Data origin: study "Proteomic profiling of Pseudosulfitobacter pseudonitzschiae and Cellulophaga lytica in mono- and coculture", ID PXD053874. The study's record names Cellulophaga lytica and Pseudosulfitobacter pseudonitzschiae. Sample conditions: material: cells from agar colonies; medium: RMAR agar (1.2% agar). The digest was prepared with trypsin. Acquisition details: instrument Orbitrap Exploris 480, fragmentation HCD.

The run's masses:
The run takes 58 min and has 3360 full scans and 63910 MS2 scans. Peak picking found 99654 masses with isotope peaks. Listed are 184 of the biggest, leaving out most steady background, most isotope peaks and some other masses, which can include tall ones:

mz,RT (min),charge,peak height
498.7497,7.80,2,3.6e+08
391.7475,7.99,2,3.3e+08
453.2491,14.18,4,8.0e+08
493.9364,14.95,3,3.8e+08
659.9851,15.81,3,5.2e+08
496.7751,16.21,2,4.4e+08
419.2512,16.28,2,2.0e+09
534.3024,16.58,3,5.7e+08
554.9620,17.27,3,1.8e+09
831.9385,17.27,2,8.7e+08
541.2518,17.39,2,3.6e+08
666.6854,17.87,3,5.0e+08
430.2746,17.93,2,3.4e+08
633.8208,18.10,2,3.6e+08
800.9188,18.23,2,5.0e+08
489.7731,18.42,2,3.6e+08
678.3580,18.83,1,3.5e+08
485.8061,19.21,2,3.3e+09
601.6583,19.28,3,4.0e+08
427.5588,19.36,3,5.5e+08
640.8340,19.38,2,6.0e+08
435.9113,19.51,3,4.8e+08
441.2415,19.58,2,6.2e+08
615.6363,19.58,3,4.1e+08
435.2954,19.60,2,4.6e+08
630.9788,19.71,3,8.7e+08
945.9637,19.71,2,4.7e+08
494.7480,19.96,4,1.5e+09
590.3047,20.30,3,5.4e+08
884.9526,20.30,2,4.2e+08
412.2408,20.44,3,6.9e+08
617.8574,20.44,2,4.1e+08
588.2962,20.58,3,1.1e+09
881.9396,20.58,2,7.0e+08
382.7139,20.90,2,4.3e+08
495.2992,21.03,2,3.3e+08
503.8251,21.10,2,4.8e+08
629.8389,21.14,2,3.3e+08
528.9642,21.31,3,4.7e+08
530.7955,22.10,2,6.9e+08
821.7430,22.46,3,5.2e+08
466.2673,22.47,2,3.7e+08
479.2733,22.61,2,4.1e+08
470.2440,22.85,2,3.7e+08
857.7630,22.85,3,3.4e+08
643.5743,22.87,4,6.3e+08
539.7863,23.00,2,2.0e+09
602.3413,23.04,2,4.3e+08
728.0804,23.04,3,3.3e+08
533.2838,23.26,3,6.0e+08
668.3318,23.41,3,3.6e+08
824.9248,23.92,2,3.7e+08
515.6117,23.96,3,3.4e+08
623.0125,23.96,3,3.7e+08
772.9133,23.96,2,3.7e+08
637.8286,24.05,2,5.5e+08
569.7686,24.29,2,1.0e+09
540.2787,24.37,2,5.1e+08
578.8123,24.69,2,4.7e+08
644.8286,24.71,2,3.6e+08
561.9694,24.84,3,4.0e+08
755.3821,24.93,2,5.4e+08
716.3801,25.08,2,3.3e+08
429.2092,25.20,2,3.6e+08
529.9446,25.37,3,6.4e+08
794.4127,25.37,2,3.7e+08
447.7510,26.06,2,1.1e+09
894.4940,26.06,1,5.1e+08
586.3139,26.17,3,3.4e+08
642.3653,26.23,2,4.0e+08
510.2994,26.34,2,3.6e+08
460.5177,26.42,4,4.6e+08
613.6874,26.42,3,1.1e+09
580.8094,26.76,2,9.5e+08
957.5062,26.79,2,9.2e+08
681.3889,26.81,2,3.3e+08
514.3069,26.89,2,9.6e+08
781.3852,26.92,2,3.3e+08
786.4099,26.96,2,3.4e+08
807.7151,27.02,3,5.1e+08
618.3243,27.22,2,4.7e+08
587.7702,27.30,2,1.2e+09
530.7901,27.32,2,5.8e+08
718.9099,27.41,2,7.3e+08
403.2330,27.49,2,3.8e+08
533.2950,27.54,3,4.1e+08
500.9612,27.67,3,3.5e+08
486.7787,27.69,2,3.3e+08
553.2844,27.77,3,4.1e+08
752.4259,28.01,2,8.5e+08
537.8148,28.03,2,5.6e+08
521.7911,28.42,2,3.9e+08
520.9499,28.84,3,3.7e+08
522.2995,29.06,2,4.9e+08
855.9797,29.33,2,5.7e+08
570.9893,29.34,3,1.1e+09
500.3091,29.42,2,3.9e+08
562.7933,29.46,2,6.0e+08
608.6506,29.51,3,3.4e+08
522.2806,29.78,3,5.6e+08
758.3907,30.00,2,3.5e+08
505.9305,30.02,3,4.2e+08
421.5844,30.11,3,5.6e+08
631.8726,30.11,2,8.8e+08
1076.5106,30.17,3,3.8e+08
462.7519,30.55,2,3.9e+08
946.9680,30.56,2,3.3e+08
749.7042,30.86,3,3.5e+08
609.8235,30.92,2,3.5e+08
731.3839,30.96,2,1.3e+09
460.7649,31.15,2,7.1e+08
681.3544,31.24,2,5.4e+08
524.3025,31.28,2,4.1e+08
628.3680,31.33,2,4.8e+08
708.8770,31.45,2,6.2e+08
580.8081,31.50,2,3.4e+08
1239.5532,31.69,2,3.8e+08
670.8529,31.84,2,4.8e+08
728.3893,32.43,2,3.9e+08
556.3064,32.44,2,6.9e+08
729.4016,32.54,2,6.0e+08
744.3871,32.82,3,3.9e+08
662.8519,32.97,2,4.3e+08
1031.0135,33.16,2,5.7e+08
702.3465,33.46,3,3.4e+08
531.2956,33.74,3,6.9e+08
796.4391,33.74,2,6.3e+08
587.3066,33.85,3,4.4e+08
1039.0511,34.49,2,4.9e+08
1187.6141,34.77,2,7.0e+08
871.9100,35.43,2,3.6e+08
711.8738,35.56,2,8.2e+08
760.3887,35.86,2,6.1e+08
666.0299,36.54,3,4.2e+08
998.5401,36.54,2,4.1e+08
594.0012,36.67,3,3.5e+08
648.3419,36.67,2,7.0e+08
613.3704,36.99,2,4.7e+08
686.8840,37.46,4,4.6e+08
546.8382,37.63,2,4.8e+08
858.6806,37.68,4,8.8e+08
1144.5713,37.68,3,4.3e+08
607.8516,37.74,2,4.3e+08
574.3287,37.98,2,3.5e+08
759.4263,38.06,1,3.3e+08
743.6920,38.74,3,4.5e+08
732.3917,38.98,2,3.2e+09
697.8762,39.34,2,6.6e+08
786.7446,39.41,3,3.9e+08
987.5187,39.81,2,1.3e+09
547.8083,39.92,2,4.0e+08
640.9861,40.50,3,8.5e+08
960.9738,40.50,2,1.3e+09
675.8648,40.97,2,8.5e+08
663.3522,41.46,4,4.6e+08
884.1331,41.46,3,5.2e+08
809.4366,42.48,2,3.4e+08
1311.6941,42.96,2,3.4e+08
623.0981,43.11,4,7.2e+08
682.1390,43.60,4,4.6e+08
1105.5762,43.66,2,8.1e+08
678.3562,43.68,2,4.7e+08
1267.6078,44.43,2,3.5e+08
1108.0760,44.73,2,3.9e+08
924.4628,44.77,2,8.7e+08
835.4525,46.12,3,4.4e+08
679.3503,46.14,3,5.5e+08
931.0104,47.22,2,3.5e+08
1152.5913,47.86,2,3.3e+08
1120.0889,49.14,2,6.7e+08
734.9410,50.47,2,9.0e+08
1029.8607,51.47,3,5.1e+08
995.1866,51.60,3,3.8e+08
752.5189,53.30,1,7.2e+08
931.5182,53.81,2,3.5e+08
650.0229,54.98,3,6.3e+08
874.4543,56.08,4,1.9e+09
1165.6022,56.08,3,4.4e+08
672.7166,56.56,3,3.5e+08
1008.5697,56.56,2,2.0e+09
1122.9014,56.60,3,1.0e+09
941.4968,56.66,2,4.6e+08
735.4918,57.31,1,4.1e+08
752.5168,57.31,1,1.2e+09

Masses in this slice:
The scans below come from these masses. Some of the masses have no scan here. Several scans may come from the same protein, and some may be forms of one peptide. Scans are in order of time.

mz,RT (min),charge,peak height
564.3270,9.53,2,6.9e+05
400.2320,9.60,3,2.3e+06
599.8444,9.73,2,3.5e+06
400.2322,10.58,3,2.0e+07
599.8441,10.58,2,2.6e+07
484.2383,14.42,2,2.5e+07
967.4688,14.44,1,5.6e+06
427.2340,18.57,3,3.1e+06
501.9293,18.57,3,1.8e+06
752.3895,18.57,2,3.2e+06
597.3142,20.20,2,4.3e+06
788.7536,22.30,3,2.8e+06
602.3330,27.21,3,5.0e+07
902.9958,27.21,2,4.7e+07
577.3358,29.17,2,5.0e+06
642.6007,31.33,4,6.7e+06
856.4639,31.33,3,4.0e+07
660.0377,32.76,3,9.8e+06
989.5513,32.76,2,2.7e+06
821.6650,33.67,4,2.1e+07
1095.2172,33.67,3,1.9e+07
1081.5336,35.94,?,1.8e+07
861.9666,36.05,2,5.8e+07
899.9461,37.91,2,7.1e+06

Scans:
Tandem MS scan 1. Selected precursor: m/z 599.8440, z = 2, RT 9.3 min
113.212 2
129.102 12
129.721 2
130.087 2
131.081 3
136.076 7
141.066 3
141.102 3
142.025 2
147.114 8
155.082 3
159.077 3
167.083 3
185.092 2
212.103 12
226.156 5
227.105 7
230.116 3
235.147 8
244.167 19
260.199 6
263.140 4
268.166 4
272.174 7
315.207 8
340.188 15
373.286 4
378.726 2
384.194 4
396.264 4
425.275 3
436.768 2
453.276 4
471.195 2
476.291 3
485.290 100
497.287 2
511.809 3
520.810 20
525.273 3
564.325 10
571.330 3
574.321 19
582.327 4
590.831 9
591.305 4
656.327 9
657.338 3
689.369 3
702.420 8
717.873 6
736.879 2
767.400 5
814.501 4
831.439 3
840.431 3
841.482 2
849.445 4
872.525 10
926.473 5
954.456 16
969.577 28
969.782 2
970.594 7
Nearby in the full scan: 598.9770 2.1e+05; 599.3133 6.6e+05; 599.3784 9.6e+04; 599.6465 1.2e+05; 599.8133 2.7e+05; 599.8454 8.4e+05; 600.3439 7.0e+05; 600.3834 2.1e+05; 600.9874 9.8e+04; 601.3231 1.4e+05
Marked peaks: 147.114 is y1 +K, 574.321 is y6, 702.420 is y7 +K, 872.525 is y9 +GL, 436.768 is y9^2+, 969.577 is y10 +P, 485.290 is y10^2+, 520.810 is y11^2+ +A, 564.325 is y12^2+ +S, 159.077 is b2 +AS, 230.116 is b3 +A, 384.194 is b5 +PG, 129.102 is y1-H2O, 130.087 is y1-NH3, 476.291 is y10-H2O^2+, 511.809 is y11-H2O^2+, 141.066 is b2-H2O, 212.103 is b3-H2O, 131.081 is a2, 590.831 is precursor-H2O^2+, 155.082 is PG internal, 226.156 is KP internal, 268.166 is PGL internal, 396.264 is PGLK internal
Shortlist:
1. ASAPGLKPVSGSK, probability 0.99
Source protein: Gliding motility-associated protein GldM (Celly_0757, F0RCB2)

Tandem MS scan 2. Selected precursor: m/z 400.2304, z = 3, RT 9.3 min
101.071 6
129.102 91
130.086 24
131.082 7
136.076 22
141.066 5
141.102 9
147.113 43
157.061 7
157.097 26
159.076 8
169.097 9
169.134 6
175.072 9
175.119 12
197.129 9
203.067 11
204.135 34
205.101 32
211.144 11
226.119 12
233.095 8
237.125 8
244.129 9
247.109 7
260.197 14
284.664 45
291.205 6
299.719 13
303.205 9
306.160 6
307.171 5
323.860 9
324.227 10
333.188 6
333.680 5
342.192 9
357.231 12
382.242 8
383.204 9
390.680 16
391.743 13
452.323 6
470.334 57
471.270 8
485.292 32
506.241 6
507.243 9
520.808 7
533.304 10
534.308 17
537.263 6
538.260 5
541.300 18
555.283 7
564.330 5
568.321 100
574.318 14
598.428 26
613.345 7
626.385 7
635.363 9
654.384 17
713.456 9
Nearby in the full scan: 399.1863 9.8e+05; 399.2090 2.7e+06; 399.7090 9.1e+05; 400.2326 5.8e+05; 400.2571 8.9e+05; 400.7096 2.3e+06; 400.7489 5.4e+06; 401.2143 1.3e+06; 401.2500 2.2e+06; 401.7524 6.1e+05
The same neutral mass as scan 1, in a different charge state and at about the same time. Shared peaks include scan 1's b2, y1, y6, y10^2+, y11^2+ and y12^2+.
Marked peaks: 147.113 is y1 +K, 574.318 is y6, 485.292 is y10^2+, 323.860 is y10^3+, 520.808 is y11^2+ +A, 564.330 is y12^2+ +S, 159.076 is b2 +AS, 129.102 is y1-H2O, 130.086 is y1-NH3, 141.066 is b2-H2O, 131.082 is a2
Shortlist:
1. ASAPGLKPVSGSK, probability 0.90
Source protein: Gliding motility-associated protein GldM (Celly_0757, F0RCB2)
Likely interfering peptide: SDKPLLK/2 at m/z 400.75, with 203.067 is b2, 260.197 is y2, 470.334 is y4, 541.300 is b5, 598.428 is y5, 654.384 is b6, 713.456 is y6

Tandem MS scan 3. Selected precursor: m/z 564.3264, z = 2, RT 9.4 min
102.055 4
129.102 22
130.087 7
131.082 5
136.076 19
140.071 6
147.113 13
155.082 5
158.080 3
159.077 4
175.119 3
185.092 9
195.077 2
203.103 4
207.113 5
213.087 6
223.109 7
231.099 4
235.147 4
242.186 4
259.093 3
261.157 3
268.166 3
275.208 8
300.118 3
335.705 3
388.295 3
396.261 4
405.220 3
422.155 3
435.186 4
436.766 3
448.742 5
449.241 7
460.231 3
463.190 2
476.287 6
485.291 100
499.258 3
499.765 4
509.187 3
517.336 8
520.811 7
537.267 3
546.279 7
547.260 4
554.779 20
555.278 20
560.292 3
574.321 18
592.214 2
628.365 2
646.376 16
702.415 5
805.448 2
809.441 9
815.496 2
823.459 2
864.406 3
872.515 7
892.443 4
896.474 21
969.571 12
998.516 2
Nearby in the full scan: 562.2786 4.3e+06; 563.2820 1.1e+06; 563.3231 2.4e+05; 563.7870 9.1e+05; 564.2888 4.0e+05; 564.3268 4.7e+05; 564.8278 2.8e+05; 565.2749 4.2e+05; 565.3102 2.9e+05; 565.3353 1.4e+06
Against scan 2, the neutral mass is about 71.03 Da lighter. Shared peaks include scan 2's y1, y6, y10^2+ and y11^2+.
Marked peaks: 147.113 is y1 +K, 574.321 is y6, 702.415 is y7 +K, 815.496 is y8 +L, 872.515 is y9 +G, 436.766 is y9^2+, 969.571 is y10 +P, 485.291 is y10^2+, 520.811 is y11^2+ +A, 159.077 is b2 +SA, 129.102 is y1-H2O, 130.087 is y1-NH3, 476.287 is y10-H2O^2+, 131.082 is a2, 268.166 is PGL internal, 396.261 is PGLK internal
Shortlist:
1. SAPGLKPVSGSK, probability 0.99
Source protein: Gliding motility-associated protein GldM (Celly_0757, F0RCB2)

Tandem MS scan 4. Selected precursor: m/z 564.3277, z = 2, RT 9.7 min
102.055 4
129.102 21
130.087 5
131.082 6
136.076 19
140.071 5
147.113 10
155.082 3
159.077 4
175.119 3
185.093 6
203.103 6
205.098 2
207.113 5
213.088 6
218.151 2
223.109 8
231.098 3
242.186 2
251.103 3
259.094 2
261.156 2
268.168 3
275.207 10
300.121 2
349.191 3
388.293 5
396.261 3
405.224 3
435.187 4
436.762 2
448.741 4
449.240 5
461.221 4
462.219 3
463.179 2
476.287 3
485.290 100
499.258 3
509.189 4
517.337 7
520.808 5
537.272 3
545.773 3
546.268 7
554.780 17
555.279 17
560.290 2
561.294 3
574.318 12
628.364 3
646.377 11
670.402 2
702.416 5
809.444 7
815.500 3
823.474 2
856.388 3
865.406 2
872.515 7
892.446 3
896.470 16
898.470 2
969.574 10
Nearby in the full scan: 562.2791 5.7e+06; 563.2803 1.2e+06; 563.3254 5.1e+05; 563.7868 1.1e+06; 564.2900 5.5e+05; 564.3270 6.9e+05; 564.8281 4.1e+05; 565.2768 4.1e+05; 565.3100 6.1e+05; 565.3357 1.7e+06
Same precursor as scan 3 and at about the same time. Shared peaks include scan 3's y6, y7, y8, y9, y9^2+, y10, y10^2+ and y11^2+.
Marked peaks: 147.113 is y1 +K, 574.318 is y6, 702.416 is y7 +K, 815.500 is y8 +L, 872.515 is y9 +G, 436.762 is y9^2+, 969.574 is y10 +P, 485.290 is y10^2+, 520.808 is y11^2+ +A, 159.077 is b2 +SA, 129.102 is y1-H2O, 130.087 is y1-NH3, 476.287 is y10-H2O^2+, 131.082 is a2, 268.168 is PGL internal, 396.261 is PGLK internal
Shortlist:
1. SAPGLKPVSGSK, probability 0.99
Source protein: Gliding motility-associated protein GldM (Celly_0757, F0RCB2)

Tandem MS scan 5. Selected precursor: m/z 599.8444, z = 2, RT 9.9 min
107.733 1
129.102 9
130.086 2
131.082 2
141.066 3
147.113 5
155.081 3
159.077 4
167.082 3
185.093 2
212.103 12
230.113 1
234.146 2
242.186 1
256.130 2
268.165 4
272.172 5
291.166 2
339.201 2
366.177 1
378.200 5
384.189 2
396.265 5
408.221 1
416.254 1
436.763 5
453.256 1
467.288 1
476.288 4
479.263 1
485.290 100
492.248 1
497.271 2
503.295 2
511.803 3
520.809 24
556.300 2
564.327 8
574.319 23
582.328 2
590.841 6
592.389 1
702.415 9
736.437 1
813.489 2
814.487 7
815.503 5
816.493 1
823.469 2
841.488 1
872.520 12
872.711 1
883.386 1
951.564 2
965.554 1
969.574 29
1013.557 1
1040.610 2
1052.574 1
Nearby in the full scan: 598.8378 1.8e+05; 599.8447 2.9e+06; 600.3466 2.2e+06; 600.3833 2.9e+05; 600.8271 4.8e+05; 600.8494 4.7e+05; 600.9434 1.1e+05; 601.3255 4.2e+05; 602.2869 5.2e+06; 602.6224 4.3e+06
Same precursor as scan 1. The peaks in common include that scan's y6, y7, y9, y9^2+, y10, y10^2+, y11^2+ and y12^2+.
Marked peaks: 147.113 is y1 +K, 234.146 is y2 +S, 291.166 is y3 +G, 378.200 is y4 +S, 574.319 is y6 +PV, 702.415 is y7 +K, 815.503 is y8 +L, 872.520 is y9 +G, 436.763 is y9^2+, 969.574 is y10 +P, 485.290 is y10^2+, 1040.610 is y11 +A, 520.809 is y11^2+, 564.327 is y12^2+ +S, 159.077 is b2 +AS, 230.113 is b3 +A, 384.189 is b5 +PG, 497.271 is b6 +L, 1052.574 is b12, 129.102 is y1-H2O, 130.086 is y1-NH3, 951.564 is y10-H2O, 476.288 is y10-H2O^2+, 511.803 is y11-H2O^2+, 141.066 is b2-H2O, 212.103 is b3-H2O, 366.177 is b5-H2O, 479.263 is b6-H2O, 131.082 is a2, 590.841 is precursor-H2O^2+, 155.081 is PG internal, 242.186 is LK internal, 256.130 is SAP internal, 268.165 is PGL internal, 339.201 is APGL internal
Shortlist:
1. ASAPGLKPVSGSK, probability 0.99
Source protein: Gliding motility-associated protein GldM (Celly_0757, F0RCB2)

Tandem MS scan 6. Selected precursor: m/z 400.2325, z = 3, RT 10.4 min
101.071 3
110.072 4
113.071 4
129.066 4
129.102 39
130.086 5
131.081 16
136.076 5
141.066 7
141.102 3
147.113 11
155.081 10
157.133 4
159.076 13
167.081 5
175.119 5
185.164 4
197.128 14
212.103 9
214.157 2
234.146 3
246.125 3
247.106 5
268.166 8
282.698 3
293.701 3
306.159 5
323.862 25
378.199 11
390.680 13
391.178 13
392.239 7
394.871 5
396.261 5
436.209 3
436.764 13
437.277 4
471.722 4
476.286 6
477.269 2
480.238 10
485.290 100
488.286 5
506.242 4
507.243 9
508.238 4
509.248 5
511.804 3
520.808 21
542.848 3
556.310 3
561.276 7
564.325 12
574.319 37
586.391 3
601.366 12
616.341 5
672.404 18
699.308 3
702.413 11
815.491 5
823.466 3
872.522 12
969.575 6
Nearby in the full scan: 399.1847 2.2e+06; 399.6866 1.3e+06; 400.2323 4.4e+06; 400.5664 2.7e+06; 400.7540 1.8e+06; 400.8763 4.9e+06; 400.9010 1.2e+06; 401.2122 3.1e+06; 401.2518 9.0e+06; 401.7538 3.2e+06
The same neutral mass as scan 5, at another charge. Recurring here: that scan's y7, y8, y9, y9^2+, y10, y10^2+, y11^2+ and y12^2+.
Marked peaks: 147.113 is y1 +K, 234.146 is y2 +S, 378.199 is y4 +SG, 477.269 is y5 +V, 574.319 is y6 +P, 702.413 is y7 +K, 815.491 is y8 +L, 872.522 is y9 +G, 436.764 is y9^2+, 969.575 is y10 +P, 485.290 is y10^2+, 323.862 is y10^3+, 520.808 is y11^2+ +A, 564.325 is y12^2+ +S, 159.076 is b2 +AS, 129.102 is y1-H2O, 130.086 is y1-NH3, 556.310 is y6-H2O, 476.286 is y10-H2O^2+, 511.804 is y11-H2O^2+, 141.066 is b2-H2O, 212.103 is b3-H2O, 131.081 is a2, 155.081 is PG internal, 197.128 is PV internal, 268.166 is PGL internal, 396.261 is PGLK internal
Shortlist:
1. ASAPGLKPVSGSK, probability 0.99
Source protein: Gliding motility-associated protein GldM (Celly_0757, F0RCB2)

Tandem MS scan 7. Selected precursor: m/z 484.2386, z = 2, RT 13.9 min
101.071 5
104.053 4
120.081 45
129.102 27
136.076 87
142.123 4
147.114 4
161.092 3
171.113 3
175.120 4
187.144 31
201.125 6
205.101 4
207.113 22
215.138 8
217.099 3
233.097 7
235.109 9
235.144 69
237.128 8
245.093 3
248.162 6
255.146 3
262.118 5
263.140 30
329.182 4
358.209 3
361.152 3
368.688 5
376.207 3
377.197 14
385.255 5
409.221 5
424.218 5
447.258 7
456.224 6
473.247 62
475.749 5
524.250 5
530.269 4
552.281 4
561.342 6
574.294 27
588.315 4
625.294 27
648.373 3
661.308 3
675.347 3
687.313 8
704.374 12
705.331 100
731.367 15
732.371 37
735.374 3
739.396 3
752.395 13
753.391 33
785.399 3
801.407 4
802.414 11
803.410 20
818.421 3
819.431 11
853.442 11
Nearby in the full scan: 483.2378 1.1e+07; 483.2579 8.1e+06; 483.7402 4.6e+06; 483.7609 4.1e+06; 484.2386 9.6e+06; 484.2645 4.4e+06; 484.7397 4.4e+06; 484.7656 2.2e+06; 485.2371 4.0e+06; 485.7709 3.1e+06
Marked peaks: 175.120 is y1 +R, 473.247 is y5, 237.128 is y5^2+, 574.294 is y6 +T, 705.331 is y7 +M, 263.140 is b2 +YV, 456.224 is y5-NH3, 235.144 is a2, 205.101 is MT-CO internal, 233.097 is MT internal, 104.053 is immonium M, 136.076 is immonium Y
Shortlist:
1. YVMTPGSGR, probability 0.95
Source protein: Gliding motility-associated protein GldM (Celly_0757, F0RCB2)
Likely interfering peptide: ITSIQYNK/2 at m/z 483.77, with 147.114 is y1, 215.138 is b2, 424.218 is y3, 552.281 is y4, 752.395 is y6, 853.442 is y7

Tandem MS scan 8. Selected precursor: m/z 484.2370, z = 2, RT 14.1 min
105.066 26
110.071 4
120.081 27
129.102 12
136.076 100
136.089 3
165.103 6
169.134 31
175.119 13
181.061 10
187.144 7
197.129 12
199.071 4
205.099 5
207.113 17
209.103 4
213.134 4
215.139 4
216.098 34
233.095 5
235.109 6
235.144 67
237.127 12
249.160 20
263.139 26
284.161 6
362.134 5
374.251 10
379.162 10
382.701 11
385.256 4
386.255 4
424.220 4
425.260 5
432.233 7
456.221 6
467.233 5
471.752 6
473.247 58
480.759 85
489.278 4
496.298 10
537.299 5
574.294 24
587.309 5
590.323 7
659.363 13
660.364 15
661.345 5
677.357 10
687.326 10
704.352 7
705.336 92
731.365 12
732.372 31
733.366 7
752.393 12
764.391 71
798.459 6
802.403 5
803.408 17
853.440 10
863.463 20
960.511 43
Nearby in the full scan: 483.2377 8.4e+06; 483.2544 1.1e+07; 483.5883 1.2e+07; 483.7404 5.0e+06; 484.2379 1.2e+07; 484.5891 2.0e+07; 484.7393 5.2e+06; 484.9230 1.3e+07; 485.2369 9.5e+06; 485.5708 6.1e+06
The same precursor as scan 7 and at about the same time. Recurring here: that scan's b2, y1, y5, y5^2+, y6 and y7.
Marked peaks: 175.119 is y1 +R, 473.247 is y5, 237.127 is y5^2+, 574.294 is y6 +T, 705.336 is y7 +M, 263.139 is b2 +YV, 456.221 is y5-NH3, 687.326 is y7-H2O, 235.144 is a2, 136.076 is immonium Y
Shortlist:
1. YVMTPGSGR, probability 0.99
Source protein: Gliding motility-associated protein GldM (Celly_0757, F0RCB2)
Likely interfering peptide: SQYIPVSSTDKAR/3 at m/z 484.59, with 216.098 is b2, 374.251 is y3, 379.162 is b3, 489.278 is y4, 590.323 is y5, 677.357 is y6, 764.391 is y7, 863.463 is y8, 960.511 is y9

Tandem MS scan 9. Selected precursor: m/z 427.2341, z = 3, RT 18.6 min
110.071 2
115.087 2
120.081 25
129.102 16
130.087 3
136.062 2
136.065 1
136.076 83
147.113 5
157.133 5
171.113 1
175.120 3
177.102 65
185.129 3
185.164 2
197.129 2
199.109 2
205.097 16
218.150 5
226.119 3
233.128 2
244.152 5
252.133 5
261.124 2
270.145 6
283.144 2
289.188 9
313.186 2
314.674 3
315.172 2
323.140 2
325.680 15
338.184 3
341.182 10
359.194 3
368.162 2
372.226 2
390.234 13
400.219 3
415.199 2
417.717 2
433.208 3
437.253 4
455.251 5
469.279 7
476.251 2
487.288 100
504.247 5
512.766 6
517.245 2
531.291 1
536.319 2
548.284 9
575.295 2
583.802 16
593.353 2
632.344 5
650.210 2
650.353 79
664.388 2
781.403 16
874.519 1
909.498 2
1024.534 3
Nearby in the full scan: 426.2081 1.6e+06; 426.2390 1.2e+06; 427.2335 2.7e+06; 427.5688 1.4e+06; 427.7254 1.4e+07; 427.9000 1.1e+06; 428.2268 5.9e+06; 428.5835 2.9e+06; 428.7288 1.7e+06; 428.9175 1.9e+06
Marked peaks: 175.120 is y1 +R, 338.184 is y2 +Y, 437.253 is y3 +V, 536.319 is y4 +V, 650.353 is y5 +N, 325.680 is y5^2+, 781.403 is y6 +M, 909.498 is y7 +K, 455.251 is y7^2+, 1024.534 is y8 +D, 512.766 is y8^2+, 548.284 is y9^2+ +A, 583.802 is y10^2+ +A, 185.129 is b2 +IA, 504.247 is y8-NH3^2+, 575.295 is y10-NH3^2+, 157.133 is a2, 313.186 is NVV internal, 476.251 is NVVY internal, 136.076 is immonium Y
Shortlist:
1. IAADKMNVVYR, probability 0.99
Source protein: Gliding motility-associated protein GldM (Celly_0757, F0RCB2)

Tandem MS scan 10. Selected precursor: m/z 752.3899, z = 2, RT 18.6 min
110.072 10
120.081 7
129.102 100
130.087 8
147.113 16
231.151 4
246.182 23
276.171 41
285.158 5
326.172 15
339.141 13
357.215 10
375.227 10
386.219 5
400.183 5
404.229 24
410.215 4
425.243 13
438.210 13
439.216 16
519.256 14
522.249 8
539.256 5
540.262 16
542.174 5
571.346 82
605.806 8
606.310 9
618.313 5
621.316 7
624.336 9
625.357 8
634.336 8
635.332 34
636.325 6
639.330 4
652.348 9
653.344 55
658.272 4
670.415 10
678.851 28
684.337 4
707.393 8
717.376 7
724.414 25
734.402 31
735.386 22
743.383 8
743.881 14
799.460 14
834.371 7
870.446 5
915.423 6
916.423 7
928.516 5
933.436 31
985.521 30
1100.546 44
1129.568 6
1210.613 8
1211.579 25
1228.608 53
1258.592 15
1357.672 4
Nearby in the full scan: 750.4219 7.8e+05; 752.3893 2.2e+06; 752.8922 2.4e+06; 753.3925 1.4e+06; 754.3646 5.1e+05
Marked peaks: 147.113 is y1 +K, 246.182 is y2 +V, 375.227 is y3 +E, 571.346 is y5 +PV, 670.415 is y6 +V, 799.460 is y7 +E, 928.516 is y8 +E, 985.521 is y9 +G, 1100.546 is y10 +D, 1228.608 is y11 +Q, 678.851 is y12^2+ +K, 276.171 is b2 +FK, 404.229 is b3 +Q, 519.256 is b4 +D, 834.371 is b7 +GEE, 933.436 is b8 +V, 1129.568 is b10 +PV, 1258.592 is b11 +E, 1357.672 is b12 +V, 129.102 is y1-H2O, 130.087 is y1-NH3, 357.215 is y3-H2O, 1210.613 is y11-H2O, 1211.579 is y11-NH3, 605.806 is y11-H2O^2+, 386.219 is b3-H2O, 915.423 is b8-H2O, 916.423 is b8-NH3, 743.383 is precursor-H2O^2+, 743.881 is precursor-NH3^2+, 326.172 is EVP internal, 425.243 is EVPV internal, 120.081 is immonium F, 606.310 is y11-H2O^2+ isotope
Shortlist:
1. FKQDGEEVPVEVK, probability 0.99
Source protein: Gliding motility-associated protein GldM (Celly_0757, F0RCB2)

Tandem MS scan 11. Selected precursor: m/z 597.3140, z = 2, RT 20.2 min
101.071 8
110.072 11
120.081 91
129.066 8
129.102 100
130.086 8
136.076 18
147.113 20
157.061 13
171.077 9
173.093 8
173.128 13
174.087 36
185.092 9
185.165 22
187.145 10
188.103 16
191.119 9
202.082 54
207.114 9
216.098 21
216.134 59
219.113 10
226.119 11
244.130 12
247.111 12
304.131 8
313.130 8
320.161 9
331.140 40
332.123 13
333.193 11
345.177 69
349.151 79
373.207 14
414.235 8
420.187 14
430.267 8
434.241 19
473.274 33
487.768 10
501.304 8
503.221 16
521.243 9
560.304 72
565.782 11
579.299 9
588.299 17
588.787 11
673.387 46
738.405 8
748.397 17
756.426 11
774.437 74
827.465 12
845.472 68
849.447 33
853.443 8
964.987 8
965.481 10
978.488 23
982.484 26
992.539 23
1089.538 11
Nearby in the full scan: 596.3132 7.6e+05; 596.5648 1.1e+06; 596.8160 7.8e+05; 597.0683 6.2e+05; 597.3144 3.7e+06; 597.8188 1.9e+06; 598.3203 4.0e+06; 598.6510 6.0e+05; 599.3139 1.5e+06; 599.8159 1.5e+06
Marked peaks: 345.177 is y4, 473.274 is y5 +K, 560.304 is y6 +S, 673.387 is y7 +I, 774.437 is y8 +T, 845.472 is y9 +A, 992.539 is y10 +F, 202.082 is b2 +NS, 349.151 is b3 +F, 420.187 is b4 +A, 849.447 is b8, 756.426 is y8-H2O, 827.465 is y9-H2O, 414.235 is y9-H2O^2+, 487.768 is y10-H2O^2+, 331.140 is b3-H2O, 332.123 is b3-NH3, 503.221 is b5-H2O, 174.087 is a2, 173.093 is AT internal, 185.092 is PS internal, 191.119 is FA-CO internal, 216.134 is SK internal, 219.113 is FA internal, 320.161 is FAT internal, 373.207 is ATIS internal, 430.267 is TISK internal, 120.081 is immonium F
Shortlist:
1. NSFATISKPSAA, probability 0.99
Source protein: Gliding motility-associated protein GldM (Celly_0757, F0RCB2)

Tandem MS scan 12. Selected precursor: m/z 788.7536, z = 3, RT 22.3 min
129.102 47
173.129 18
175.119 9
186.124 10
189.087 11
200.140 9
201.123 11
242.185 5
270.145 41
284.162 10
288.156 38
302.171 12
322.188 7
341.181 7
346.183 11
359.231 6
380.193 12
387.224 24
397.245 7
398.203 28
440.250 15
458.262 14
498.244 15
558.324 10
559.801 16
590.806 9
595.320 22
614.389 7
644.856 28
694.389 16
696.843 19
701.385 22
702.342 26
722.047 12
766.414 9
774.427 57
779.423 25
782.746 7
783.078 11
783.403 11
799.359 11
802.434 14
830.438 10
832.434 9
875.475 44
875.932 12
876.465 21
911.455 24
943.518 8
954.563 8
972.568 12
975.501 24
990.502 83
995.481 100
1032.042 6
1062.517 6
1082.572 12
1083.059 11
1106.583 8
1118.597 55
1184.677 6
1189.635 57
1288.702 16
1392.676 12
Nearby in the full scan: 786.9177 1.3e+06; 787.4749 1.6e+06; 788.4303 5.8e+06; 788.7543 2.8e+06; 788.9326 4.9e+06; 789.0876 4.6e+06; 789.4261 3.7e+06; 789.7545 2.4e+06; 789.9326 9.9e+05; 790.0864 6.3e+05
Marked peaks: 175.119 is y1 +R, 322.188 is y2 +F, 799.359 is y7, 995.481 is y9 +PV, 498.244 is y9^2+, 590.806 is y11^2+ +GK, 1392.676 is y13 +PD, 696.843 is y13^2+, 875.932 is y17^2+, 911.455 is y18^2+ +A, 975.501 is y19^2+ +K, 1032.042 is y20^2+ +I, 1082.572 is y21^2+ +T, 722.047 is y21^3+, 201.123 is b2 +TV, 302.171 is b3 +T, 614.389 is b6 +IKA, 972.568 is b10, 284.162 is b3-H2O, 397.245 is b4-H2O, 954.563 is b10-H2O, 173.129 is a2, 782.746 is precursor-H2O^3+, 783.078 is precursor-NH3^3+, 398.203 is PDGK internal
Shortlist:
1. TVTIKASGTLPDGKPVSSSSEFR, probability 0.99
Source protein: Gliding motility-associated protein GldM (Celly_0757, F0RCB2)

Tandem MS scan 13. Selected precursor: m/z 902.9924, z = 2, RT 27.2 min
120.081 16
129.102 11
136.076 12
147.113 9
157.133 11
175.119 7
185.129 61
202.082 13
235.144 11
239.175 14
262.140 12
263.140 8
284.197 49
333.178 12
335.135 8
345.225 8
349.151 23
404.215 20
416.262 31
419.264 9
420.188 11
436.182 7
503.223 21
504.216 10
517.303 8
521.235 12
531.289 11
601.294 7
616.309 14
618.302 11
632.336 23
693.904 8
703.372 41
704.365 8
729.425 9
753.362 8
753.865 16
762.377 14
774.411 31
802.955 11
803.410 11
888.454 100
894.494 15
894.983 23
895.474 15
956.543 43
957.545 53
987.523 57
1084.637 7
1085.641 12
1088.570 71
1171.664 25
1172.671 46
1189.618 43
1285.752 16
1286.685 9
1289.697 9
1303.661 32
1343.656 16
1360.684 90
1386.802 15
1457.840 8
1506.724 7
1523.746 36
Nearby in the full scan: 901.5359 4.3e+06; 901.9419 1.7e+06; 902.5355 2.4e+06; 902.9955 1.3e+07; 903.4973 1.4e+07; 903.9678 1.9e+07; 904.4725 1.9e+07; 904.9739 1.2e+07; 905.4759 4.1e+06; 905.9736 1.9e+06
Relative to scan 11, this peptide measures about 611.36 Da heavier. Recurring here: that scan's b2, b3 and b4. Shifted by that mass: scan 11's y4 to 956.543 (y10 here), y5 to 1084.637 (y11 here), y6 to 1171.664 (y12 here).
Marked peaks: 147.113 is y1 +K, 262.140 is y2 +D, 333.178 is y3 +A, 404.215 is y4 +A, 517.303 is y5 +I, 956.543 is y10, 1084.637 is y11 +K, 1171.664 is y12 +S, 202.082 is b2 +NS, 349.151 is b3 +F, 420.188 is b4 +A, 521.235 is b5 +T, 129.102 is y1-H2O, 503.223 is b5-H2O, 616.309 is b6-H2O, 120.081 is immonium F
Shortlist:
1. NSFATISKPSAALIAADK, probability 0.99
Source protein: Gliding motility-associated protein GldM (Celly_0757, F0RCB2)

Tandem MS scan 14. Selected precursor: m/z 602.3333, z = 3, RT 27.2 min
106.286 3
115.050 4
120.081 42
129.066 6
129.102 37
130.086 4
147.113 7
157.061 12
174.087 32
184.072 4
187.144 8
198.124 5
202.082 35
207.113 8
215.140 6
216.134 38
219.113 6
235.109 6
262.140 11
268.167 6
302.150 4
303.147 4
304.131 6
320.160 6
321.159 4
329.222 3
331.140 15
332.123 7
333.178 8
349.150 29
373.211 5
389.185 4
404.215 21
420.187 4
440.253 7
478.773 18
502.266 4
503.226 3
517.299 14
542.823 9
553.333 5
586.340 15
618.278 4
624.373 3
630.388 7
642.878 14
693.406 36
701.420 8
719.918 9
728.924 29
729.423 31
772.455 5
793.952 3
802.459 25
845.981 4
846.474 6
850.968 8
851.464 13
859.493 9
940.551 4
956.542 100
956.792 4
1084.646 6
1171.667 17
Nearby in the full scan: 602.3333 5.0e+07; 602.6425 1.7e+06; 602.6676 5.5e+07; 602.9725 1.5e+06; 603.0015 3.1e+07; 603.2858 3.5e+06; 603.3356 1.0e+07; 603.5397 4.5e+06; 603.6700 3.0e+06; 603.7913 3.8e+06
Same neutral mass as scan 13, in a different charge state and at about the same time. Recurring here: that scan's y1, y2, y3, y4, y5, y10, y11 and y12.
Marked peaks: 147.113 is y1 +K, 262.140 is y2 +D, 333.178 is y3 +A, 404.215 is y4 +A, 517.299 is y5 +I, 630.388 is y6 +L, 701.420 is y7 +A, 772.455 is y8 +A, 859.493 is y9 +S, 956.542 is y10 +P, 478.773 is y10^2+, 1084.646 is y11 +K, 542.823 is y11^2+, 1171.667 is y12 +S, 586.340 is y12^2+, 642.878 is y13^2+ +I, 693.406 is y14^2+ +T, 728.924 is y15^2+ +A, 802.459 is y16^2+ +F, 845.981 is y17^2+ +S, 202.082 is b2 +NS, 349.150 is b3 +F, 420.187 is b4 +A, 129.102 is y1-H2O, 130.086 is y1-NH3, 719.918 is y15-H2O^2+, 793.952 is y16-NH3^2+, 184.072 is b2-H2O, 331.140 is b3-H2O, 332.123 is b3-NH3, 503.226 is b5-H2O, 174.087 is a2, 321.159 is a3, 187.144 is TI-CO internal, 198.124 is SK-H2O internal, 207.113 is SF-CO internal, 215.140 is TI internal, 216.134 is SK internal, 219.113 is FA internal, 235.109 is SF internal, 302.150 is FAT-H2O internal, 320.160 is FAT internal, 373.211 is ATIS internal, 440.253 is PSAAL internal, 553.333 is PSAALI internal, 120.081 is immonium F, 729.423 is y15^2+ isotope
Shortlist:
1. NSFATISKPSAALIAADK, probability 0.99
Source protein: Gliding motility-associated protein GldM (Celly_0757, F0RCB2)

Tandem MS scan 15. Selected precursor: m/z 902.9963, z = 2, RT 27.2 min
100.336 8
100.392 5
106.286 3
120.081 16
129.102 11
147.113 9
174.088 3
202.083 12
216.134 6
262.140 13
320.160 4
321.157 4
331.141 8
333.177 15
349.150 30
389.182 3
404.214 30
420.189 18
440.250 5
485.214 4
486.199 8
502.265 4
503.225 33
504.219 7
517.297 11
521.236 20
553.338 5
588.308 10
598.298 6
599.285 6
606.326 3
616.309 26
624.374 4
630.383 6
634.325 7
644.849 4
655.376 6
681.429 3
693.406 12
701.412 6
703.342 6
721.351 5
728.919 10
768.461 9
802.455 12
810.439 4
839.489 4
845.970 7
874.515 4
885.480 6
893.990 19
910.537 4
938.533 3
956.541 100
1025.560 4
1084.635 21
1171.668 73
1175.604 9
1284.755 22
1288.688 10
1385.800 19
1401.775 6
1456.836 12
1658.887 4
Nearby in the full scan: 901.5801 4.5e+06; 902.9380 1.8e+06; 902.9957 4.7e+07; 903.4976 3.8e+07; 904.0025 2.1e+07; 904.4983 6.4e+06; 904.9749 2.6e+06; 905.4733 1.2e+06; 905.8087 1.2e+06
The same neutral mass as scan 14, at another charge and at about the same time. Recurring here: that scan's y6, y10, y11, y12, y14^2+, y15^2+, y16^2+ and y17^2+.
Marked peaks: 147.113 is y1 +K, 262.140 is y2 +D, 333.177 is y3 +A, 404.214 is y4 +A, 517.297 is y5 +I, 630.383 is y6 +L, 956.541 is y10, 1084.635 is y11 +K, 1171.668 is y12 +S, 1284.755 is y13 +I, 1385.800 is y14 +T, 693.406 is y14^2+, 1456.836 is y15 +A, 728.919 is y15^2+, 802.455 is y16^2+ +F, 845.970 is y17^2+ +S, 202.083 is b2 +NS, 349.150 is b3 +F, 420.189 is b4 +A, 521.236 is b5 +T, 634.325 is b6 +I, 721.351 is b7 +S, 1175.604 is b12, 588.308 is b12^2+, 1288.688 is b13 +L, 644.849 is b13^2+, 1401.775 is b14 +I, 1658.887 is b17 +AAD, 129.102 is y1-H2O, 938.533 is y10-H2O, 331.141 is b3-H2O, 503.225 is b5-H2O, 616.309 is b6-H2O, 703.342 is b7-H2O, 174.088 is a2, 321.157 is a3, 606.326 is a6, 893.990 is precursor-H2O^2+, 216.134 is SK internal, 320.160 is FAT internal, 440.250 is PSAAL internal, 553.338 is PSAALI internal, 120.081 is immonium F
Shortlist:
1. NSFATISKPSAALIAADK, probability 0.99
Source protein: Gliding motility-associated protein GldM (Celly_0757, F0RCB2)

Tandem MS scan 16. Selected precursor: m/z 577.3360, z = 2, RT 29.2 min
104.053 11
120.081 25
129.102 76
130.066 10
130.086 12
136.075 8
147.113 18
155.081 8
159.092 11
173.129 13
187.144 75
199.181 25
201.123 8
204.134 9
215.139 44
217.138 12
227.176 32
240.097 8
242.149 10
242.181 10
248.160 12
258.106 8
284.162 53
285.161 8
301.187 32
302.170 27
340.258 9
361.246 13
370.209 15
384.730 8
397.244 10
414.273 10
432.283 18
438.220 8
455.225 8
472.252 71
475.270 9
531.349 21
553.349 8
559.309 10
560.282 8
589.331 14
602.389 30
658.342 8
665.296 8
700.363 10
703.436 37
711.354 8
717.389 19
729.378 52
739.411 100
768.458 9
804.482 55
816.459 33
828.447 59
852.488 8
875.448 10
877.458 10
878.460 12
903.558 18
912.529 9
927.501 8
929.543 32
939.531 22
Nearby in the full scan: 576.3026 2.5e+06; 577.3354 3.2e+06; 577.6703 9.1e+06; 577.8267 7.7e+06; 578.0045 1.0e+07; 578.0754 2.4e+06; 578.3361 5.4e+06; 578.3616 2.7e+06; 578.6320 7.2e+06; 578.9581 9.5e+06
Marked peaks: 147.113 is y1 +K, 472.252 is y4 +PNN, 739.411 is y7 +PGI, 370.209 is y7^2+, 852.488 is y8 +I, 939.531 is y9 +S, 215.139 is b2 +TI, 302.170 is b3 +S, 129.102 is y1-H2O, 130.086 is y1-NH3, 455.225 is y4-NH3, 284.162 is b3-H2O, 397.244 is b4-H2O, 187.144 is a2
Shortlist:
1. TISIPGIPNNK, probability 0.99
Source protein: Gliding motility-associated protein GldM (Celly_0757, F0RCB2)

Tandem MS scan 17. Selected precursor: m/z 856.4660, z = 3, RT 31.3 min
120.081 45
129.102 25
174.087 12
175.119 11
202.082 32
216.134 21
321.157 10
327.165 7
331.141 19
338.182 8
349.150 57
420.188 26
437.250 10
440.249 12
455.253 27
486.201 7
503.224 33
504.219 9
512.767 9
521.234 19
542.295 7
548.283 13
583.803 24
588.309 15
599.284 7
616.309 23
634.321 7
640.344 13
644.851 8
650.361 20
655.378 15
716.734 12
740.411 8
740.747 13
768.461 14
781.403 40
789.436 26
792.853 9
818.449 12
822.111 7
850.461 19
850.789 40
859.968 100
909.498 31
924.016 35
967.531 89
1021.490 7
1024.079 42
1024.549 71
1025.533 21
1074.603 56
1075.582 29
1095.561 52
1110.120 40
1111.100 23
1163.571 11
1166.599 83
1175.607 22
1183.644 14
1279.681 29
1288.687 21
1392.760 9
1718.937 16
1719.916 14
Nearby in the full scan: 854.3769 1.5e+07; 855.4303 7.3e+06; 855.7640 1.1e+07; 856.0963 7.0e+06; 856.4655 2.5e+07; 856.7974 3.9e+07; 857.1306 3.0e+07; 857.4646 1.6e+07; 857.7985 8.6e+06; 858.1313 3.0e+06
Compared with scan 14, the neutral mass is about 762.40 Da heavier. Shared peaks include that scan's b2, b3 and b4. Shifted by that mass: scan 14's y1 to 909.498 (y7 here), y3 to 1095.561 (y9 here), y4 to 1166.599 (y10 here), y5 to 1279.681 (y11 here), y6 to 1392.760 (y12 here).
Marked peaks: 175.119 is y1 +R, 338.182 is y2 +Y, 437.250 is y3 +V, 650.361 is y5 +NV, 781.403 is y6 +M, 909.498 is y7 +K, 455.253 is y7^2+, 512.767 is y8^2+ +D, 1095.561 is y9 +A, 548.283 is y9^2+, 1166.599 is y10 +A, 583.803 is y10^2+, 1279.681 is y11 +I, 640.344 is y11^2+, 1392.760 is y12 +L, 1718.937 is y16, 859.968 is y16^2+, 924.016 is y17^2+ +K, 967.531 is y18^2+ +S, 1024.079 is y19^2+ +I, 1074.603 is y20^2+ +T, 1110.120 is y21^2+ +A, 740.411 is y21^3+, 1183.644 is y22^2+ +F, 789.436 is y22^3+, 818.449 is y23^3+ +S, 202.082 is b2 +NS, 349.150 is b3 +F, 420.188 is b4 +A, 521.234 is b5 +T, 634.321 is b6 +I, 1175.607 is b12, 588.309 is b12^2+, 1288.687 is b13 +L, 644.851 is b13^2+, 331.141 is b3-H2O, 503.224 is b5-H2O, 616.309 is b6-H2O, 174.087 is a2, 321.157 is a3, 850.461 is precursor-H2O^3+, 850.789 is precursor-NH3^3+, 216.134 is SK internal, 327.165 is PSAA internal, 440.249 is PSAAL internal, 120.081 is immonium F, 740.747 is y21^3+ isotope
Shortlist:
1. NSFATISKPSAALIAADKMNVVYR, probability 0.99
Source protein: Gliding motility-associated protein GldM (Celly_0757, F0RCB2)

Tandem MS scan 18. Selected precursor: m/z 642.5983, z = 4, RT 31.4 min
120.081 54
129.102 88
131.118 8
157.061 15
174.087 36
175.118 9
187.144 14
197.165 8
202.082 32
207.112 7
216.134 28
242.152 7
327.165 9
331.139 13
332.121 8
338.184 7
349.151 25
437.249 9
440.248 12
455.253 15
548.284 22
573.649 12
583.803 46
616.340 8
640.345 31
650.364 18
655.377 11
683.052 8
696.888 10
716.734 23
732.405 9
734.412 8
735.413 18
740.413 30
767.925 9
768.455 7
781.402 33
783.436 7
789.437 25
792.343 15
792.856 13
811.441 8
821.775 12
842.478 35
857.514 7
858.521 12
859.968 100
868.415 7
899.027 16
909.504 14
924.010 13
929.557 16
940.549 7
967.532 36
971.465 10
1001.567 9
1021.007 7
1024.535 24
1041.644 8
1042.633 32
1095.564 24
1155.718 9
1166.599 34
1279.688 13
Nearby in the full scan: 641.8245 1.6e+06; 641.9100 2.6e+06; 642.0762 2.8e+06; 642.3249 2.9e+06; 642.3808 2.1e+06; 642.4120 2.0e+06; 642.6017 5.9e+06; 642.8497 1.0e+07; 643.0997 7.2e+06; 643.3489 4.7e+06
Same neutral mass as scan 17, in a different charge state and at about the same time. Shared peaks include that scan's y10^2+, y11, y11^2+, y16^2+, y17^2+, y18^2+, y21^3+ and y22^3+.
Marked peaks: 175.118 is y1 +R, 338.184 is y2 +Y, 437.249 is y3 +V, 650.364 is y5 +NV, 781.402 is y6 +M, 909.504 is y7 +K, 455.253 is y7^2+, 1024.535 is y8 +D, 1095.564 is y9 +A, 548.284 is y9^2+, 1166.599 is y10 +A, 583.803 is y10^2+, 1279.688 is y11 +I, 640.345 is y11^2+, 696.888 is y12^2+ +L, 732.405 is y13^2+ +A, 767.925 is y14^2+ +A, 811.441 is y15^2+ +S, 859.968 is y16^2+ +P, 573.649 is y16^3+, 924.010 is y17^2+ +K, 616.340 is y17^3+, 967.532 is y18^2+ +S, 683.052 is y19^3+ +I, 716.734 is y20^3+ +T, 740.413 is y21^3+ +A, 789.437 is y22^3+ +F, 202.082 is b2 +NS, 349.151 is b3 +F, 331.139 is b3-H2O, 332.121 is b3-NH3, 174.087 is a2, 216.134 is SK internal, 327.165 is PSAA internal, 440.248 is PSAAL internal, 120.081 is immonium F
Shortlist:
1. NSFATISKPSAALIAADKMNVVYR, probability 0.99
Source protein: Gliding motility-associated protein GldM (Celly_0757, F0RCB2)

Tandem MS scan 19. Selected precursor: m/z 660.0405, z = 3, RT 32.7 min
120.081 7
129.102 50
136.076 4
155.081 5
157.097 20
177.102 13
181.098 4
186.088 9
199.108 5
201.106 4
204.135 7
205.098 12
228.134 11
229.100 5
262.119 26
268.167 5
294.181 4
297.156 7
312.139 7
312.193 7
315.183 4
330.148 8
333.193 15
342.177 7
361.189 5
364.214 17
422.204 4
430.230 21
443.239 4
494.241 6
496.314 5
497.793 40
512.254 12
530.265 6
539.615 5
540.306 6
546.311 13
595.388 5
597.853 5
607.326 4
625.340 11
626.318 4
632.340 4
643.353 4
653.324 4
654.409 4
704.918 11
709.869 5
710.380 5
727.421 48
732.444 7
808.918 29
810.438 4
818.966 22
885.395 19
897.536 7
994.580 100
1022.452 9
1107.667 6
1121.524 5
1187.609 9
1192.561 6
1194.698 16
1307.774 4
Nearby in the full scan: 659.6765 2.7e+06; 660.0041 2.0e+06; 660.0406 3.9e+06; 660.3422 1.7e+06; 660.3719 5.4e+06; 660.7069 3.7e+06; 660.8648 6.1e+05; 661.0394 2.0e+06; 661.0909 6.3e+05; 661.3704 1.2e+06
Marked peaks: 727.421 is y6, 364.214 is y6^2+, 897.536 is y8 +GI, 994.580 is y9 +P, 497.793 is y9^2+, 1107.667 is y10 +I, 1194.698 is y11 +S, 597.853 is y11^2+, 1307.774 is y12 +I, 704.918 is y13^2+ +T, 818.966 is y15^2+ +PM, 157.097 is b2 +GV, 228.134 is b3 +A, 342.177 is b4 +N, 422.204 is b5-NH3, 129.102 is a2, 155.081 is PG internal, 186.088 is AN internal, 201.106 is PM-CO internal, 229.100 is PM internal, 268.167 is IPG internal, 312.139 is PMT-H2O internal, 330.148 is PMT internal, 530.265 is PMTIS internal, 643.353 is PMTISI internal
Shortlist:
1. GVANPMTISIPGIPNNKVR, probability 0.90
Source protein: Gliding motility-associated protein GldM (Celly_0757, F0RCB2)
Likely interfering peptide: GFGVPTLIAVHPENDPEGK/3 at m/z 659.68, with 204.135 is y2, 205.098 is b2, 262.119 is b3, 361.189 is b4, 430.230 is y4, 885.395 is y8, 1022.452 is y9, 1121.524 is y10, 1192.561 is y11

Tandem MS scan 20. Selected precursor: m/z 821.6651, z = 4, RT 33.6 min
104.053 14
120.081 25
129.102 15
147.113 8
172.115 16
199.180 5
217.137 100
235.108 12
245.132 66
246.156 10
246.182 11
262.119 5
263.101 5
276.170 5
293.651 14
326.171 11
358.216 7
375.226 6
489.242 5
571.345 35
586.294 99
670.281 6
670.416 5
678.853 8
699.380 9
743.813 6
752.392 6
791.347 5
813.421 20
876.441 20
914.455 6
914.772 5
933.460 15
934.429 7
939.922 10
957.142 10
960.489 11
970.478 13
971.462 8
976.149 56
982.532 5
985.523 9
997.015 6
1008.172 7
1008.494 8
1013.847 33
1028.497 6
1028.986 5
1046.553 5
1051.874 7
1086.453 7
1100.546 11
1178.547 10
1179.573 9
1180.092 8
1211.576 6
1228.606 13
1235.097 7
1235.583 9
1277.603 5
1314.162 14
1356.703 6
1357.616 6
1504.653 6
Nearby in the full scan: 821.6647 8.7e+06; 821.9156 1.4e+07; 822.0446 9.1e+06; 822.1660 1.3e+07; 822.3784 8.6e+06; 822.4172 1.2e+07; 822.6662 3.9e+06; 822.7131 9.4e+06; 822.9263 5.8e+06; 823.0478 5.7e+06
Compared with scan 10, the neutral mass is about 1779.87 Da heavier. Shared peaks include that scan's y2, y3, y5, y6, y9, y10, y11 and y12^2+.
Marked peaks: 147.113 is y1 +K, 246.182 is y2 +V, 375.226 is y3 +E, 571.345 is y5 +PV, 670.416 is y6 +V, 985.523 is y9 +GEE, 1100.546 is y10 +D, 1228.606 is y11 +Q, 1356.703 is y12 +K, 678.853 is y12^2+, 752.392 is y13^2+ +F, 997.015 is y18^2+, 1046.553 is y19^2+ +V, 1314.162 is y24^2+, 876.441 is y24^3+, 914.455 is y25^3+ +N, 933.460 is y26^3+ +G, 957.142 is y27^3+ +A, 976.149 is y28^3+ +G, 1013.847 is y29^3+ +I, 245.132 is b2 +ML, 358.216 is b3 +I, 970.478 is b28^3+, 129.102 is y1-H2O, 1211.576 is y11-NH3, 217.137 is a2, 276.170 is FK internal, 326.171 is EVP internal, 104.053 is immonium M, 120.081 is immonium F
Shortlist:
1. MLIGAGNPGDHEVAGTLFFKQDGEEVPVEVK, probability 0.99
Source protein: Gliding motility-associated protein GldM (Celly_0757, F0RCB2)
Likely interfering peptide: DFEGTTHPNSPSSFFNIPAGDAR/3 at m/z 822.04, with 246.156 is y2, 263.101 is b2, 489.242 is y5, 586.294 is y6, 699.380 is y7, 813.421 is y8, 960.489 is y9, 1086.453 is b10

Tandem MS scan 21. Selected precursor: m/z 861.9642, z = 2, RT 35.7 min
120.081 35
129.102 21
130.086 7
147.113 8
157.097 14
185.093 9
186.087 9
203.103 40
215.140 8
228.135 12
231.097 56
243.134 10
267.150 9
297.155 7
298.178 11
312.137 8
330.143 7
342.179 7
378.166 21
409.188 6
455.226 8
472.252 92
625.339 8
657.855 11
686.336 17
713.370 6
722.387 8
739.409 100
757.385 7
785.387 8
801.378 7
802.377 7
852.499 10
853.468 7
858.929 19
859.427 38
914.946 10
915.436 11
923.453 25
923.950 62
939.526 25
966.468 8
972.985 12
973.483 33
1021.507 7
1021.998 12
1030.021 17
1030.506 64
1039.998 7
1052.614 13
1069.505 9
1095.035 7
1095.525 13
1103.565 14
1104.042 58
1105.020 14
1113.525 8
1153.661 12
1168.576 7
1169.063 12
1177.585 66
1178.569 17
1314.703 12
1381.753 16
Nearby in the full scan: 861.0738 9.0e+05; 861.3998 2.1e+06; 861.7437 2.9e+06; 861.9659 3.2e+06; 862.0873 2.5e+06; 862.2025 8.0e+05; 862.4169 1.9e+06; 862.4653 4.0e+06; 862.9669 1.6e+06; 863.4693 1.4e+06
Compared with scan 19, the neutral mass is about 255.19 Da lighter. Recurring here: that scan's b2, b3 and b4. Moved by the same mass: scan 19's y9 to 739.409 (y7 here), y10 to 852.499 (y8 here), y11 to 939.526 (y9 here).
Marked peaks: 147.113 is y1 +K, 472.252 is y4 +PNN, 739.409 is y7 +PGI, 852.499 is y8 +I, 939.526 is y9 +S, 1052.614 is y10 +I, 1153.661 is y11 +T, 1381.753 is y13 +PM, 157.097 is b2 +GV, 228.135 is b3 +A, 342.179 is b4 +N, 130.086 is y1-NH3, 455.226 is y4-NH3, 722.387 is y7-NH3, 129.102 is a2, 298.178 is SIP internal
Shortlist:
1. GVANPMTISIPGIPNNK, probability 0.99
Source protein: Gliding motility-associated protein GldM (Celly_0757, F0RCB2)

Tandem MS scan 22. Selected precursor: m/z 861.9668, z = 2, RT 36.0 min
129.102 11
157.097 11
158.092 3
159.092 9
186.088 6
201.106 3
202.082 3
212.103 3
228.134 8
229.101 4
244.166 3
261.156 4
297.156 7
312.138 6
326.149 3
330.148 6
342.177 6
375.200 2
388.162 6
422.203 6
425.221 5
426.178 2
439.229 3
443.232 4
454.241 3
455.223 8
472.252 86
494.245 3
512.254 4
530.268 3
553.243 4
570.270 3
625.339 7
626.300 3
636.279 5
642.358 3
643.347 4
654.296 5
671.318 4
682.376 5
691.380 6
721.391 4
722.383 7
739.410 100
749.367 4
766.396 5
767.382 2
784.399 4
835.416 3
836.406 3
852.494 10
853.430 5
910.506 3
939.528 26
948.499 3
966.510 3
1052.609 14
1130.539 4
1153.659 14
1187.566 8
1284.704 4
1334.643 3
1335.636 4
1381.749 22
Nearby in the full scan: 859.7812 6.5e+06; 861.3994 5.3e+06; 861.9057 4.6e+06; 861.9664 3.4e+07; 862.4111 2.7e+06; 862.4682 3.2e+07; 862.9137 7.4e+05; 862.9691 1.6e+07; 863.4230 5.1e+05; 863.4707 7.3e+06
The same precursor as scan 21 and at about the same time. The peaks in common include scan 21's b4, y4, y7, y8, y9, y10, y11 and y13.
Marked peaks: 261.156 is y2 +NK, 375.200 is y3 +N, 472.252 is y4 +P, 642.358 is y6 +GI, 739.410 is y7 +P, 852.494 is y8 +I, 939.528 is y9 +S, 1052.609 is y10 +I, 1153.659 is y11 +T, 1284.704 is y12 +M, 1381.749 is y13 +P, 691.380 is y13^2+, 157.097 is b2 +GV, 228.134 is b3 +A, 342.177 is b4 +N, 439.229 is b5 +P, 570.270 is b6 +M, 671.318 is b7 +T, 784.399 is b8 +I, 454.241 is y4-H2O, 455.223 is y4-NH3, 722.383 is y7-NH3, 682.376 is y13-H2O^2+, 422.203 is b5-NH3, 553.243 is b6-NH3, 654.296 is b7-NH3, 766.396 is b8-H2O, 767.382 is b8-NH3, 853.430 is b9-H2O, 966.510 is b10-H2O, 129.102 is a2, 158.092 is AN-CO internal, 186.088 is AN internal, 201.106 is PM-CO internal, 212.103 is NP internal, 229.101 is PM internal, 312.138 is PMT-H2O internal, 330.148 is PMT internal, 443.232 is PMTI internal, 530.268 is PMTIS internal, 643.347 is PMTISI internal
Shortlist:
1. GVANPMTISIPGIPNNK, probability 0.99
Source protein: Gliding motility-associated protein GldM (Celly_0757, F0RCB2)

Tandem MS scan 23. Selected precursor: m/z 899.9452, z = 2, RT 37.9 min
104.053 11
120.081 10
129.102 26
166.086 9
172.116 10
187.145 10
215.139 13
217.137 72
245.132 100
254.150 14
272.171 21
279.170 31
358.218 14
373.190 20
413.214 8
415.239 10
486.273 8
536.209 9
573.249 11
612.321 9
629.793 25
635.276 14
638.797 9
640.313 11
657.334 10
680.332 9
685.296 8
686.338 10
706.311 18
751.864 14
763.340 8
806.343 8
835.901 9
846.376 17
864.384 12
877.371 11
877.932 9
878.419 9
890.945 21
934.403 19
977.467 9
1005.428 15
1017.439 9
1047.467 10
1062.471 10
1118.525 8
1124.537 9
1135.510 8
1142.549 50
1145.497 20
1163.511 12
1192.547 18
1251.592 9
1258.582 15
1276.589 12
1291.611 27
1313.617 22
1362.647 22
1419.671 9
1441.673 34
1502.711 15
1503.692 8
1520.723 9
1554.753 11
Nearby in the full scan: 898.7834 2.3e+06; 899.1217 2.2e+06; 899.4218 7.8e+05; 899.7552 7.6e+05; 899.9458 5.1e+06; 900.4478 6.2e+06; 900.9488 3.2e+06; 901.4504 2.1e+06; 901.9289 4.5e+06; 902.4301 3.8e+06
Marked peaks: 166.086 is y1 +F, 279.170 is y2 +L, 1142.549 is y11, 1313.617 is y13 +GN, 1441.673 is y15 +GA, 1554.753 is y16 +I, 245.132 is b2 +ML, 358.218 is b3 +I, 415.239 is b4 +G, 486.273 is b5 +A, 657.334 is b7 +GN, 1192.547 is b12, 1291.611 is b13 +V, 1362.647 is b14 +A, 1419.671 is b15 +G, 1520.723 is b16 +T, 1124.537 is y11-H2O, 640.313 is b7-NH3, 1502.711 is b16-H2O, 1503.692 is b16-NH3, 751.864 is b16-H2O^2+, 217.137 is a2, 890.945 is precursor-H2O^2+, 187.145 is TL-CO internal, 215.139 is TL internal, 536.209 is PGDHE internal, 635.276 is PGDHEV internal, 104.053 is immonium M, 120.081 is immonium F
Shortlist:
1. MLIGAGNPGDHEVAGTLF, probability 0.99
Source protein: Gliding motility-associated protein GldM (Celly_0757, F0RCB2)

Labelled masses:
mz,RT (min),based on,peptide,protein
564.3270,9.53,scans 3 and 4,SAPGLKPVSGSK,Gliding motility-associated protein GldM (F0RCB2)
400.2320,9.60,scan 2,ASAPGLKPVSGSK,Gliding motility-associated protein GldM (F0RCB2)
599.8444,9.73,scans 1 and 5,ASAPGLKPVSGSK,Gliding motility-associated protein GldM (F0RCB2)
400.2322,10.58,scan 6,ASAPGLKPVSGSK,Gliding motility-associated protein GldM (F0RCB2)
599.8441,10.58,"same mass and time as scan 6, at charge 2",ASAPGLKPVSGSK,Gliding motility-associated protein GldM (F0RCB2)
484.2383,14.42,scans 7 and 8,YVMTPGSGR,Gliding motility-associated protein GldM (F0RCB2)
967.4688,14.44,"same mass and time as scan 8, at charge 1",YVMTPGSGR,Gliding motility-associated protein GldM (F0RCB2)
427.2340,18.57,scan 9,IAADKMNVVYR,Gliding motility-associated protein GldM (F0RCB2)
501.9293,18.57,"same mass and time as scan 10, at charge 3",FKQDGEEVPVEVK,Gliding motility-associated protein GldM (F0RCB2)
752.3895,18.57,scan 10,FKQDGEEVPVEVK,Gliding motility-associated protein GldM (F0RCB2)
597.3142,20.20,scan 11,NSFATISKPSAA,Gliding motility-associated protein GldM (F0RCB2)
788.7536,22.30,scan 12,TVTIKASGTLPDGKPVSSSSEFR,Gliding motility-associated protein GldM (F0RCB2)
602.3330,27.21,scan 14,NSFATISKPSAALIAADK,Gliding motility-associated protein GldM (F0RCB2)
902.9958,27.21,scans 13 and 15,NSFATISKPSAALIAADK,Gliding motility-associated protein GldM (F0RCB2)
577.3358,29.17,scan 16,TISIPGIPNNK,Gliding motility-associated protein GldM (F0RCB2)
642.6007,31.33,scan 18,NSFATISKPSAALIAADKMNVVYR,Gliding motility-associated protein GldM (F0RCB2)
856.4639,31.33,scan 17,NSFATISKPSAALIAADKMNVVYR,Gliding motility-associated protein GldM (F0RCB2)
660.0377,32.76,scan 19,GVANPMTISIPGIPNNKVR,Gliding motility-associated protein GldM (F0RCB2)
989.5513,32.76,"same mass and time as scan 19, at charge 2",GVANPMTISIPGIPNNKVR,Gliding motility-associated protein GldM (F0RCB2)
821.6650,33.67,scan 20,MLIGAGNPGDHEVAGTLFFKQDGEEVPVEVK,Gliding motility-associated protein GldM (F0RCB2)
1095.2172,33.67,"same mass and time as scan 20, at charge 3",MLIGAGNPGDHEVAGTLFFKQDGEEVPVEVK,Gliding motility-associated protein GldM (F0RCB2)
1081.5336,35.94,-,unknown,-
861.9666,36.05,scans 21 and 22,GVANPMTISIPGIPNNK,Gliding motility-associated protein GldM (F0RCB2)
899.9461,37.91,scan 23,MLIGAGNPGDHEVAGTLF,Gliding motility-associated protein GldM (F0RCB2)

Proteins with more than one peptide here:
- Scans 1, 2, 3, 4, 5, 6, 7, 8, 9, 10, 11, 12, 13, 14, 15, 16, 17, 18, 19, 20, 21, 22 and 23: 14 peptides of Gliding motility-associated protein GldM (Celly_0757, F0RCB2). These scans cover residues 290-408 of its 519 residues.